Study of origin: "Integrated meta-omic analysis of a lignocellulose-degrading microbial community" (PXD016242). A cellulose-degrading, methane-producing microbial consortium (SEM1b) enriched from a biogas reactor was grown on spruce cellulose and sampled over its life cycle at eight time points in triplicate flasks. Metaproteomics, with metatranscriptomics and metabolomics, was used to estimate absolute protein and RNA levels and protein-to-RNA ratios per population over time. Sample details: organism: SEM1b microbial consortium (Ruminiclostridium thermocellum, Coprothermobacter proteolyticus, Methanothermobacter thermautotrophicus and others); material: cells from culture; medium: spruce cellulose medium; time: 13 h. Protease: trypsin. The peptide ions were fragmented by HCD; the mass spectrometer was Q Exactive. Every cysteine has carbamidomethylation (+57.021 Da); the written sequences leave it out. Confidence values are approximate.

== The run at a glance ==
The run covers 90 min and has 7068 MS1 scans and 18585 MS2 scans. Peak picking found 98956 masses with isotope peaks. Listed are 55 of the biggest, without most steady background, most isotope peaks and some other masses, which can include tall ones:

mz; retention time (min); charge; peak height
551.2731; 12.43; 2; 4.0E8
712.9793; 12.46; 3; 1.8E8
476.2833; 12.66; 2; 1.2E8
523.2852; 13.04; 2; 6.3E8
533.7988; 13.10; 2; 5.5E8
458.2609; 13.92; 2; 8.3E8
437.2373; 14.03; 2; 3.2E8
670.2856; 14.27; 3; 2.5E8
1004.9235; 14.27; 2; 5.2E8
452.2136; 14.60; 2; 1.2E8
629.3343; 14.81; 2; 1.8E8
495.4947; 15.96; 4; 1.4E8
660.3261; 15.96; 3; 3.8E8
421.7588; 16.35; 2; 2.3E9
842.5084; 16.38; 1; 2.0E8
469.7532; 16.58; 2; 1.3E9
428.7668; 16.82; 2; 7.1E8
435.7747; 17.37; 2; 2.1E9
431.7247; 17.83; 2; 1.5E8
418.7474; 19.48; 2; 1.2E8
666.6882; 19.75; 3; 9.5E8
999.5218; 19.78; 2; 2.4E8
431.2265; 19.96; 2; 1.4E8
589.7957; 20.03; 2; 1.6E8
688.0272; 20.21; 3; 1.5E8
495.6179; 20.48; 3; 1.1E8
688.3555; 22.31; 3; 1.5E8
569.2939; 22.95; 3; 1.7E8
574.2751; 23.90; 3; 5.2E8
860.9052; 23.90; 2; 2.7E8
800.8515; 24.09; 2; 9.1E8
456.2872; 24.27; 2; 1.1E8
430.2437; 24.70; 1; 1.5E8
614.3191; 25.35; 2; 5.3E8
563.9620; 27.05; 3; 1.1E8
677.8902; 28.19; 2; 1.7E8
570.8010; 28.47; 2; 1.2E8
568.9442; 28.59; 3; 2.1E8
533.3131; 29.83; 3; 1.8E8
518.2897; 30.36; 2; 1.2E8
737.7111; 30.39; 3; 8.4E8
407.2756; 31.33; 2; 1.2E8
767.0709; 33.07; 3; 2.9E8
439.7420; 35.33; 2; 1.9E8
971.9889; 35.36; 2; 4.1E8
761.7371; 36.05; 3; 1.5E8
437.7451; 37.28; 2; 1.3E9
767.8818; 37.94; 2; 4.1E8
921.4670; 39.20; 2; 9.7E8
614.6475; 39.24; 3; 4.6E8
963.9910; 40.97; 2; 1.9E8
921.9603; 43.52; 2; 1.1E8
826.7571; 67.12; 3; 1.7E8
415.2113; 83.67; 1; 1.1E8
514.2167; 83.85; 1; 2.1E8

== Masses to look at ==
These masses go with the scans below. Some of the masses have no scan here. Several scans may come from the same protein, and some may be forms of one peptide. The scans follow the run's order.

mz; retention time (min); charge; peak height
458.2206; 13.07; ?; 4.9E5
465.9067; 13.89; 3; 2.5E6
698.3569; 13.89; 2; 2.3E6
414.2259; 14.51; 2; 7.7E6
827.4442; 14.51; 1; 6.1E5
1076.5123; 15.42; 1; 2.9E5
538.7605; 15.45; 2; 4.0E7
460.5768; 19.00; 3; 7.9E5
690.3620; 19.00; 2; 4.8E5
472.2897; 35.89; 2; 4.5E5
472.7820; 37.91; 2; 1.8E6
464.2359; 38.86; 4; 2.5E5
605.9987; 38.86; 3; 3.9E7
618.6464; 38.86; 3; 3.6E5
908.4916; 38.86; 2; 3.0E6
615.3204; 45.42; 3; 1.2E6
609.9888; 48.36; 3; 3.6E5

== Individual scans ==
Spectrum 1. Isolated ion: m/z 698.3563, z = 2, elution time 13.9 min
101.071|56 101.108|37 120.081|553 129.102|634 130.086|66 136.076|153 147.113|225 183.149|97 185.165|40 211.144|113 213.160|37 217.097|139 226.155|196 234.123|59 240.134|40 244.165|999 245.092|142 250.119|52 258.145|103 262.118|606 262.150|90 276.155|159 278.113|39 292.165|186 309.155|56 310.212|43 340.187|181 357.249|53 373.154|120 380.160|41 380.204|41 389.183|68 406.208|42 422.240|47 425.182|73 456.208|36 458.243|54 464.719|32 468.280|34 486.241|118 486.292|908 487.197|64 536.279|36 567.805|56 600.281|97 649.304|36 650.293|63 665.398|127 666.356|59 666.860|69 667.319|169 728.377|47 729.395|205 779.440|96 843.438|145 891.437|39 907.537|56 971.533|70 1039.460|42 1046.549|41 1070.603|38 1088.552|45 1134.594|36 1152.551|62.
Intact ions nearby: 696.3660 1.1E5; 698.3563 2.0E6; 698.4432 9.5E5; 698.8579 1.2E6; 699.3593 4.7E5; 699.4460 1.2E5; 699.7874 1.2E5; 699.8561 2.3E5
Assignments:
147.113 → y1 +K
244.165 → y2 +P
357.249 → y3 +I
729.395 → y6 +PM(+15.99)Q
843.438 → y7 +N
971.533 → y8 +K
1134.594 → y9 +Y
567.805 → y9^2
262.118 → b2 +FN
425.182 → b3 +Y
667.319 → b5 +KN
456.208 → b7^2 +PM(+15.99)
1039.460 → b8 +Q
1152.551 → b9 +I
129.102 → y1-H2O
130.086 → y1-NH3
226.155 → y2-H2O
468.280 → y4-NH3
665.398 → y6-CH4SO
779.440 → y7-CH4SO
907.537 → y8-CH4SO
1070.603 → y9-CH4SO
245.092 → b2-NH3
649.304 → b5-H2O
650.293 → b5-NH3
1088.552 → b9-CH4SO
234.123 → a2
666.356 → parent-CH4SO^2
183.149 → int. IP-CO
211.144 → int. IP
250.119 → int. NY-CO
278.113 → int. NY
292.165 → int. YK
373.154 → int. PM(+15.99)Q
389.183 → int. M(+15.99)QI
406.208 → int. NYK
486.241 → int. PM(+15.99)QI
487.197 → int. NPM(+15.99)Q
101.071 → imm Q
101.108 → imm K
120.081 → imm F
136.076 → imm Y
666.860 → parent-CH4SO^2+i
Matches:
1. FNYKNPM(+15.99)QIPK [high]
Protein: Large ribosomal subunit protein uL5 (rplE, L7VVJ5, Thermoclostridium stercorarium)

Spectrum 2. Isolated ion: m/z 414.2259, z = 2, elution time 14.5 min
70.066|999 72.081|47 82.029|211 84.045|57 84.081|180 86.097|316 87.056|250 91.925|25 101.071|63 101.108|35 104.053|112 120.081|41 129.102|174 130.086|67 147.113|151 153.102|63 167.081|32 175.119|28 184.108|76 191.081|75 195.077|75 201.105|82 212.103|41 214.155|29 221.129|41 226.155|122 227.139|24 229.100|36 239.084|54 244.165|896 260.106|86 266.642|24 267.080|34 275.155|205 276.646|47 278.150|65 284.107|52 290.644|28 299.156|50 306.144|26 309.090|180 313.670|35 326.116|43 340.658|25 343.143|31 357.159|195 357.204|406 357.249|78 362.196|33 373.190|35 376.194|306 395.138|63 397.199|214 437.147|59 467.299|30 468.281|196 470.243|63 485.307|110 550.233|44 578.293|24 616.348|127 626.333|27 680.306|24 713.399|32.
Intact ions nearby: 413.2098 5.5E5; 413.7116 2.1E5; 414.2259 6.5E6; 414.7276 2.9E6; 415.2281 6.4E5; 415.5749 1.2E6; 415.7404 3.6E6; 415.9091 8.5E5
Compared with scan 1, this peptide measures about 568.26 Da lighter. Recurring here: that scan's y1, y2 and y3.
Assignments:
147.113 → y1 +K
244.165 → y2 +P
357.249 → y3 +I
485.307 → y4 +Q
616.348 → y5 +M
713.399 → y6 +P
357.204 → y6^2
212.103 → b2 +NP
343.143 → b3 +M
129.102 → y1-H2O
130.086 → y1-NH3
226.155 → y2-H2O
227.139 → y2-NH3
467.299 → y4-H2O
468.281 → y4-NH3
195.077 → b2-NH3
326.116 → b3-NH3
87.056 → a1
184.108 → a2
201.105 → int. PM-CO
229.100 → int. PM
260.106 → int. MQ
357.159 → int. PMQ
373.190 → int. MQI
470.243 → int. PMQI
70.066 → imm P
84.045 → imm Q-NH3
84.081 → imm K-NH3
86.097 → imm L/I
101.071 → imm Q
101.108 → imm K
104.053 → imm M
Matches:
1. NPMQIPK [high]
Protein: Large ribosomal subunit protein uL5 (rplE, L7VVJ5, Thermoclostridium stercorarium)

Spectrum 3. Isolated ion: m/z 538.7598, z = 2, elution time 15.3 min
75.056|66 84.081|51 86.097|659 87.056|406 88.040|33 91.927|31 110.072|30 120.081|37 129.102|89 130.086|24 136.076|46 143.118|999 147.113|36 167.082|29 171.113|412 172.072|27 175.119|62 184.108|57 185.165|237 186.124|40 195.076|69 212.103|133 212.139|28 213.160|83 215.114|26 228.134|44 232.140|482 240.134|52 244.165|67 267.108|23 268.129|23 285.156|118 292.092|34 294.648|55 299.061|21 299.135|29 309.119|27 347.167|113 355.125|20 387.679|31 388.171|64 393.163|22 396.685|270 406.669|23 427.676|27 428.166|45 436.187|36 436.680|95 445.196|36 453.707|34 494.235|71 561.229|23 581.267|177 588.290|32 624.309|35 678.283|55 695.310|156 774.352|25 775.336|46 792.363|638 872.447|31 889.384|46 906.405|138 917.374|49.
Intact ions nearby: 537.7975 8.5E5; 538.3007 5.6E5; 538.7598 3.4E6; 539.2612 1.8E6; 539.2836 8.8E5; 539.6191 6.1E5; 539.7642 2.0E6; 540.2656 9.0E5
Assignments:
175.119 → y1 +R
232.140 → y2 +G
347.167 → y3 +D
494.235 → y4 +F
581.267 → y5 +S
695.310 → y6 +N
792.363 → y7 +P
396.685 → y7^2
906.405 → y8 +N
453.707 → y8^2
171.113 → b2 +GI
285.156 → b3 +N
215.114 → y2-NH3
678.283 → y6-NH3
774.352 → y7-H2O
775.336 → y7-NH3
387.679 → y7-H2O^2
388.171 → y7-NH3^2
889.384 → y8-NH3
445.196 → y8-NH3^2
268.129 → b3-NH3
143.118 → a2
184.108 → int. NP-CO
212.103 → int. NP
228.134 → int. IN
299.135 → int. PNS
561.229 → int. PNSFD
86.097 → imm L/I
87.056 → imm N
88.040 → imm D
120.081 → imm F
Matches:
1. GINPNSFDGR [high]
Protein: Large ribosomal subunit protein uL5 (rplE, L7VVJ5, Thermoclostridium stercorarium)

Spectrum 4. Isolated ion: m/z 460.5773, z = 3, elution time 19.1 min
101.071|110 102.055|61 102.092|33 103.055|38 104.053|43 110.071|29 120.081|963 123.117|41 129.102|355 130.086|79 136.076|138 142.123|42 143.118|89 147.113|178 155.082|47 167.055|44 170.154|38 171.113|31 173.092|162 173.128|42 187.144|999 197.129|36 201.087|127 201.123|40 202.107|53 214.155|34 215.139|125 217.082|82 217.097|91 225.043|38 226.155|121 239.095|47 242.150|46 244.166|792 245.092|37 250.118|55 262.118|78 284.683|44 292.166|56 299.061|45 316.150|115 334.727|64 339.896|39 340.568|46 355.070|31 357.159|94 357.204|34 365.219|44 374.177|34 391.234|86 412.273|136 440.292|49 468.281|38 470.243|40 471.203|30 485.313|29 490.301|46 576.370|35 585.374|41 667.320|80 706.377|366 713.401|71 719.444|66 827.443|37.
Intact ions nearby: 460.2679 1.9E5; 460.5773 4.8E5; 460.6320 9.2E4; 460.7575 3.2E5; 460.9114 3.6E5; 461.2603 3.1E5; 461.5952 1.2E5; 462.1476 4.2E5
Compared with scan 1, this peptide measures about 15.99 Da lighter. Shared peaks include scan 1's b2, b5, y1 and y2. Shifted by that mass: that scan's y6 to 713.401, y7 to 827.443.
Assignments:
147.113 → y1 +K
244.166 → y2 +P
485.313 → y4 +QI
713.401 → y6 +PM
357.204 → y6^2
827.443 → y7 +N
262.118 → b2 +FN
667.320 → b5 +YKN
129.102 → y1-H2O
130.086 → y1-NH3
226.155 → y2-H2O
468.281 → y4-NH3
245.092 → b2-NH3
374.177 → b6-NH3^2
357.159 → int. PMQ
470.243 → int. PMQI
471.203 → int. NPMQ
101.071 → imm Q
104.053 → imm M
120.081 → imm F
136.076 → imm Y
Matches:
1. FNYKNPMQIPK [high]
Protein: Large ribosomal subunit protein uL5 (rplE, L7VVJ5, Thermoclostridium stercorarium)

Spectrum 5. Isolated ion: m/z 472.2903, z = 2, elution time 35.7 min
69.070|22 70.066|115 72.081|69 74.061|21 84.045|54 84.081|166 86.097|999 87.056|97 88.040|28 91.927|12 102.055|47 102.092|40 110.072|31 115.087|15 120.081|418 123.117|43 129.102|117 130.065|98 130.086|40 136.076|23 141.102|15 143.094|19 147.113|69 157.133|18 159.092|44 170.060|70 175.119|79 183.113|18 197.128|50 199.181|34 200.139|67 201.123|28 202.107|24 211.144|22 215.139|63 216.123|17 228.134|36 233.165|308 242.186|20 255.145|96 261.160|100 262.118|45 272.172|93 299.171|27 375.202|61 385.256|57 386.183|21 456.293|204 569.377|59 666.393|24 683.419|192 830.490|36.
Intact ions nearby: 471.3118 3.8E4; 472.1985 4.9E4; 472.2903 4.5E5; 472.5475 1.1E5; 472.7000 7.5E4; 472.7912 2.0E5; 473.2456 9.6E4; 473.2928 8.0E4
Assignments:
175.119 → y1 +R
272.172 → y2 +P
385.256 → y3 +L
456.293 → y4 +A
569.377 → y5 +I
683.419 → y6 +N
830.490 → y7 +F
261.160 → b2 +LF
375.202 → b3 +N
255.145 → y2-NH3
666.393 → y6-NH3
233.165 → a2
200.139 → int. NI-CO
211.144 → int. LP
228.134 → int. NI
262.118 → int. FN
299.171 → int. NIA
70.066 → imm P
86.097 → imm L/I
87.056 → imm N
120.081 → imm F
Matches:
1. LFNIALPR [high]
Protein: Large ribosomal subunit protein uL5 (rplE, L7VVJ5, Thermoclostridium stercorarium)

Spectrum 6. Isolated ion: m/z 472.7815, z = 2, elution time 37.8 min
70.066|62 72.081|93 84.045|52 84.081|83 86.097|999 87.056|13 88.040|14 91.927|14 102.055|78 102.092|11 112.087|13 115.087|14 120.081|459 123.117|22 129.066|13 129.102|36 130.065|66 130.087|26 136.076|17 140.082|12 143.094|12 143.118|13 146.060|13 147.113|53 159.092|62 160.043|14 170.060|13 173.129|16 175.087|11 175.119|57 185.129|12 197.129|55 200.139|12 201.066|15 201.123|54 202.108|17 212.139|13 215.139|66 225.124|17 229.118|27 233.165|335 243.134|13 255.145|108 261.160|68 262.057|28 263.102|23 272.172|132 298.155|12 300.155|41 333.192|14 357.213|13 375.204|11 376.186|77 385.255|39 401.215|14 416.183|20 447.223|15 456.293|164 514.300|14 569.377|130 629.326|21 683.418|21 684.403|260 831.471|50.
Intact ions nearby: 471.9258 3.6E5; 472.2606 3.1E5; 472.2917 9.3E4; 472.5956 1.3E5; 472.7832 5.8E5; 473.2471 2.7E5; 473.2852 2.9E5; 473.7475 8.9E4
Relative to scan 5, this peptide measures about 0.98 Da heavier. The peaks in common include scan 5's b2, y1, y2, y3, y4 and y5. Shifted by that mass: that scan's b3 to 376.186, y6 to 684.403, y7 to 831.471.
Assignments:
175.119 → y1 +R
272.172 → y2 +P
385.255 → y3 +L
456.293 → y4 +A
569.377 → y5 +I
684.403 → y6 +N(+0.98)
831.471 → y7 +F
261.160 → b2 +LF
376.186 → b3 +N(+0.98)
255.145 → y2-NH3
233.165 → a2
185.129 → int. IA
201.123 → int. N(+0.98)I-CO
229.118 → int. N(+0.98)I
263.102 → int. FN(+0.98)
300.155 → int. N(+0.98)IA
447.223 → int. FN(+0.98)IA
70.066 → imm P
86.097 → imm L/I
112.087 → imm R-NH3
120.081 → imm F
Matches:
1. LFN(+0.98)IALPR [high]
Protein: Large ribosomal subunit protein uL5 (rplE, L7VVJ5, Thermoclostridium stercorarium)

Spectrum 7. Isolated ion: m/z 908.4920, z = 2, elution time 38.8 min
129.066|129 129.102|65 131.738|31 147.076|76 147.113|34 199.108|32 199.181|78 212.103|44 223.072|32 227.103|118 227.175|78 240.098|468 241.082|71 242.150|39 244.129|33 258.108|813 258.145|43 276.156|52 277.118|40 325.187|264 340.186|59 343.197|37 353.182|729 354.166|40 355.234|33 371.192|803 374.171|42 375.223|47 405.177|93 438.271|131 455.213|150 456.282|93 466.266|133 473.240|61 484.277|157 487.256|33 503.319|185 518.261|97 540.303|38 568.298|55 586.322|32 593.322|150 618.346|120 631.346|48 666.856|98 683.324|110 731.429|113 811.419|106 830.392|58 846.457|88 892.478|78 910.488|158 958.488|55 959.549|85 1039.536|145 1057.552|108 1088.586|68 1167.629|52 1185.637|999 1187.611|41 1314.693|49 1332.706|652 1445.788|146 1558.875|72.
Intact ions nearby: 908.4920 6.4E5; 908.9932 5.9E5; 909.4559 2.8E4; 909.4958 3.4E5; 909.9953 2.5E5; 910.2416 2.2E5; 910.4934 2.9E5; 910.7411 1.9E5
Assignments:
147.113 → y1 +K
276.156 → y2 +E
375.223 → y3 +V
503.319 → y4 +K
618.346 → y5 +D
731.429 → y6 +I
846.457 → y7 +D
959.549 → y8 +I
1088.586 → y9 +E
1185.637 → y10 +P
593.322 → y10^2
1332.706 → y11 +F
666.856 → y11^2
1445.788 → y12 +I
1558.875 → y13 +L
258.108 → b2 +EQ
371.192 → b3 +L
484.277 → b4 +I
631.346 → b5 +F
129.102 → y1-H2O
258.145 → y2-H2O
1167.629 → y10-H2O
1314.693 → y11-H2O
240.098 → b2-H2O
241.082 → b2-NH3
353.182 → b3-H2O
354.166 → b3-NH3
466.266 → b4-H2O
343.197 → a3
456.282 → a4
199.108 → int. PE-CO
199.181 → int. LI-CO
227.103 → int. PE
227.175 → int. LI
242.150 → int. QL
244.129 → int. DK
340.186 → int. PEI
355.234 → int. QLI
374.171 → int. FPE
455.213 → int. PEID
487.256 → int. IFPE
568.298 → int. PEIDI
683.324 → int. PEIDID
Matches:
1. EQLIFPEIDIDKVEK [high]
Protein: Large ribosomal subunit protein uL5 (rplE, L7VVJ5, Thermoclostridium stercorarium)

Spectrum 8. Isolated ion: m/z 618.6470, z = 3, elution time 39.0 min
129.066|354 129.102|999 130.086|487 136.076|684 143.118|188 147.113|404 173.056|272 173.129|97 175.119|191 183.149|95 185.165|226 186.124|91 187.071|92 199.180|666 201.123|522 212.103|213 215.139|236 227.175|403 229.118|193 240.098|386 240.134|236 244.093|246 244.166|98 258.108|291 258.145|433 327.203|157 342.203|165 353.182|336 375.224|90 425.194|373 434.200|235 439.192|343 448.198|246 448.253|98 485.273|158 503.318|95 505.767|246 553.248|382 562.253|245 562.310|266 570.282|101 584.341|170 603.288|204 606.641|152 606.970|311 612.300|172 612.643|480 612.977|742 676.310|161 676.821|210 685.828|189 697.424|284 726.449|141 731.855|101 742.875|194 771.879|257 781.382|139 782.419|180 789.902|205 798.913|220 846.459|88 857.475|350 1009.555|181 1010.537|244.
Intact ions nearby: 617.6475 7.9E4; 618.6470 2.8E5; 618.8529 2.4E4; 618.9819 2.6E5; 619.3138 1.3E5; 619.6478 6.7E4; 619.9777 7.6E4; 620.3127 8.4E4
Compared with scan 7, the neutral mass is about 37.95 Da heavier. Shared peaks include that scan's b2, y1, y3, y4 and y7. Shifted by that mass, divided by the ion's charge: scan 7's y10^2 to 612.300, y11^2 to 685.828.
Assignments:
147.113 → y1 +K
375.224 → y3 +VE
503.318 → y4 +K
846.459 → y7 +DID
612.300 → y10^2 +PE(+37.95)I
685.828 → y11^2 +F
798.913 → y13^2 +LI
258.108 → b2 +EQ
129.102 → y1-H2O
130.086 → y1-NH3
258.145 → y2-H2O
603.288 → y10-H2O^2
676.821 → y11-H2O^2
240.098 → b2-H2O
353.182 → b3-H2O
781.382 → b13-NH3^2
612.643 → parent-H2O^3
342.203 → int. IDI
612.977 → parent-H2O^3+i
Matches:
1. EQLIFPEIDIDKVEK plus a calcium ion in place of two protons (+37.947 Da), site not determined [fairly high]
Protein: Large ribosomal subunit protein uL5 (rplE, L7VVJ5, Thermoclostridium stercorarium)

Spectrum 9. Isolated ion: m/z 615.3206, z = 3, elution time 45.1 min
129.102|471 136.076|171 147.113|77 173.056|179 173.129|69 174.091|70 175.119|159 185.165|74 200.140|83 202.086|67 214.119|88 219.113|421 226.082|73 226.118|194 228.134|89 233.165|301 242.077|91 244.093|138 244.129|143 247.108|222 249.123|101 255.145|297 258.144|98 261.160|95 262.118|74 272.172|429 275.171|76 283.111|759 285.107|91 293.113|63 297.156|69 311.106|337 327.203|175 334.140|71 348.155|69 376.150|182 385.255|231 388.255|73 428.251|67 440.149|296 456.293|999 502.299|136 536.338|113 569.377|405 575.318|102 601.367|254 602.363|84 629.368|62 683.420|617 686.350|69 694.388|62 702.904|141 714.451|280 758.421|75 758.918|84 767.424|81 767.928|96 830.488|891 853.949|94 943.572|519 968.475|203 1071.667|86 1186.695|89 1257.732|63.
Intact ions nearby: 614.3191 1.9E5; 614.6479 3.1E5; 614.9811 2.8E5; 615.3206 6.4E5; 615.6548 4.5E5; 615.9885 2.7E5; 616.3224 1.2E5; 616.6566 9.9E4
Relative to scan 5, this peptide measures about 900.37 Da heavier. The peaks in common include scan 5's y1, y2, y3, y4, y5, y6 and y7.
Assignments:
175.119 → y1 +R
272.172 → y2 +P
385.255 → y3 +L
456.293 → y4 +A
569.377 → y5 +I
683.420 → y6 +N
830.488 → y7 +F
943.572 → y8 +L
1071.667 → y9 +K
536.338 → y9^2
1186.695 → y10 +D
1257.732 → y11 +A
629.368 → y11^2
702.904 → y12^2 +F
767.424 → y13^2 +E
311.106 → b2 +M(+15.99)Y
440.149 → b3 +E
255.145 → y2-NH3
694.388 → y12-NH3^2
758.421 → y13-H2O^2
758.918 → y13-NH3^2
247.108 → b2-CH4SO
376.150 → b3-CH4SO
283.111 → a2
200.140 → int. NI-CO
219.113 → int. FA
228.134 → int. NI
233.165 → int. LF-CO
244.129 → int. DK
261.160 → int. LF
262.118 → int. FN
293.113 → int. YE
334.140 → int. FAD
348.155 → int. EFA
428.251 → int. ADKL
136.076 → imm Y
767.928 → y13^2+i
Matches:
1. M(+15.99)YEFADKLFNIALPR [high]
Protein: Large ribosomal subunit protein uL5 (rplE, L7VVJ5, Thermoclostridium stercorarium)

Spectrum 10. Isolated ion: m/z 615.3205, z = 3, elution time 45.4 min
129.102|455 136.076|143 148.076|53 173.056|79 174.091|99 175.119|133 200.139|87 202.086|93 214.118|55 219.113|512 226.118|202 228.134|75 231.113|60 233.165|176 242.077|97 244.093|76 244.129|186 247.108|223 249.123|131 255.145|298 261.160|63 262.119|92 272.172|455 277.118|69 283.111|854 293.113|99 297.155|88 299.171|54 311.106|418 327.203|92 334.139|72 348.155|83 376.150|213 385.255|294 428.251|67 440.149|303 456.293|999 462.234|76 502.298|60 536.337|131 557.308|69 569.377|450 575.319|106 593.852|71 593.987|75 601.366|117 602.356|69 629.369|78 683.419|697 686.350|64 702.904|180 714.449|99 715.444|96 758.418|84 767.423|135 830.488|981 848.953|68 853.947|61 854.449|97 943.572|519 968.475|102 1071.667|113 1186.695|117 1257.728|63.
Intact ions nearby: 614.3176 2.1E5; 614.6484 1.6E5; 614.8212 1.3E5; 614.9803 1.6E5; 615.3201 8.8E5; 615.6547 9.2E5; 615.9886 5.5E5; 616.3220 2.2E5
The same precursor as scan 9 and at about the same time. Recurring here: that scan's y8, y9, y9^2, y10, y11, y11^2, y12^2 and y13^2.
Assignments:
175.119 → y1 +R
272.172 → y2 +P
385.255 → y3 +L
456.293 → y4 +A
569.377 → y5 +I
683.419 → y6 +N
830.488 → y7 +F
943.572 → y8 +L
1071.667 → y9 +K
536.337 → y9^2
1186.695 → y10 +D
593.852 → y10^2
1257.728 → y11 +A
629.369 → y11^2
702.904 → y12^2 +F
767.423 → y13^2 +E
848.953 → y14^2 +Y
311.106 → b2 +M(+15.99)Y
440.149 → b3 +E
255.145 → y2-NH3
758.418 → y13-H2O^2
247.108 → b2-CH4SO
376.150 → b3-CH4SO
283.111 → a2
593.987 → parent-CH4SO^3
200.139 → int. NI-CO
219.113 → int. FA
228.134 → int. NI
233.165 → int. LF-CO
244.129 → int. DK
249.123 → int. EF-CO
261.160 → int. LF
262.119 → int. FN
277.118 → int. EF
293.113 → int. YE
299.171 → int. NIA
334.139 → int. FAD
348.155 → int. EFA
428.251 → int. ADKL
462.234 → int. FADK
136.076 → imm Y
Matches:
1. M(+15.99)YEFADKLFNIALPR [high]
Protein: Large ribosomal subunit protein uL5 (rplE, L7VVJ5, Thermoclostridium stercorarium)

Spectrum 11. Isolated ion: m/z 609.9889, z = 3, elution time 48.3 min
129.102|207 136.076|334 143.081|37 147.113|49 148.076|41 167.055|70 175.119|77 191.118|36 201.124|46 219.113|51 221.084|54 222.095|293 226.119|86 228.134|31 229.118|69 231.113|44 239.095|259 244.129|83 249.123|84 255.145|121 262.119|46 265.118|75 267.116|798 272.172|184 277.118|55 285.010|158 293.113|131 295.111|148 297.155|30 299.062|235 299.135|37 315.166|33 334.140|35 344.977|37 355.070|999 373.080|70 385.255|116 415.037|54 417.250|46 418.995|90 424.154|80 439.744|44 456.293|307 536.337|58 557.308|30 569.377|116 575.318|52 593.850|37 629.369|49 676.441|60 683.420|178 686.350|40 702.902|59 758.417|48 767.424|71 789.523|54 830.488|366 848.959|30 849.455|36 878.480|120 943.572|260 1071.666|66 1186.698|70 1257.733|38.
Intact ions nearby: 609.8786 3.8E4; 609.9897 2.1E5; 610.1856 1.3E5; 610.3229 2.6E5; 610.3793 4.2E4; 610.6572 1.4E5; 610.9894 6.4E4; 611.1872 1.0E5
Against scan 10, this peptide measures about 15.99 Da lighter. Shared peaks include that scan's y9^2, y10, y10^2, y11, y11^2, y12^2, y13^2 and y14^2. Moved by the same mass: scan 10's b2 to 295.111, b3 to 424.154.
Assignments:
175.119 → y1 +R
272.172 → y2 +P
385.255 → y3 +L
456.293 → y4 +A
569.377 → y5 +I
683.420 → y6 +N
830.488 → y7 +F
943.572 → y8 +L
1071.666 → y9 +K
536.337 → y9^2
1186.698 → y10 +D
593.850 → y10^2
1257.733 → y11 +A
629.369 → y11^2
702.902 → y12^2 +F
767.424 → y13^2 +E
848.959 → y14^2 +Y
295.111 → b2 +MY
424.154 → b3 +E
255.145 → y2-NH3
758.417 → y13-H2O^2
267.116 → a2
191.118 → int. FA-CO
219.113 → int. FA
228.134 → int. NI
244.129 → int. DK
249.123 → int. EF-CO
262.119 → int. FN
265.118 → int. YE-CO
277.118 → int. EF
293.113 → int. YE
315.166 → int. ADK
334.140 → int. FAD
136.076 → imm Y
849.455 → y14^2+i
Matches:
1. MYEFADKLFNIALPR [high]
Protein: Large ribosomal subunit protein uL5 (rplE, L7VVJ5, Thermoclostridium stercorarium)

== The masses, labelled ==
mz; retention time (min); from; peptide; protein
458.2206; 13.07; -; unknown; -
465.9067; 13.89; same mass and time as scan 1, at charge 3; FNYKNPM(+15.99)QIPK; rplE
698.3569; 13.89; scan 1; FNYKNPM(+15.99)QIPK; rplE
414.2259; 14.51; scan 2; NPMQIPK; rplE
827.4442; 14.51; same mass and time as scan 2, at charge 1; NPMQIPK; rplE
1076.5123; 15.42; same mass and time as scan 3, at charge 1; GINPNSFDGR; rplE
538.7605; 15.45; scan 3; GINPNSFDGR; rplE
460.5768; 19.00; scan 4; FNYKNPMQIPK; rplE
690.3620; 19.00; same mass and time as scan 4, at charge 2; FNYKNPMQIPK; rplE
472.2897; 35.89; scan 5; LFNIALPR; rplE
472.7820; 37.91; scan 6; LFN(+0.98)IALPR; rplE
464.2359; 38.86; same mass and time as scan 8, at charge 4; EQLIFPEIDIDKVEK + a calcium ion in place of two protons (+37.947 Da) (site open); rplE
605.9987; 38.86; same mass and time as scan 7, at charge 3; EQLIFPEIDIDKVEK; rplE
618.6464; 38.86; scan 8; EQLIFPEIDIDKVEK with a calcium ion in place of two protons (+37.947 Da) (unlocalised); rplE
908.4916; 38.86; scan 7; EQLIFPEIDIDKVEK; rplE
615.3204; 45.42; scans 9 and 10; M(+15.99)YEFADKLFNIALPR; rplE
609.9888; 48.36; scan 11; MYEFADKLFNIALPR; rplE

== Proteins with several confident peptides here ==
- Scans 1, 2, 3, 4, 5, 6, 7, 8, 9, 10 and 11: 6 peptides of Large ribosomal subunit protein uL5 (rplE, L7VVJ5, Thermoclostridium stercorarium). These scans cover residues 20-30, 96-110, 116-125 and 134-148 of its 179 residues.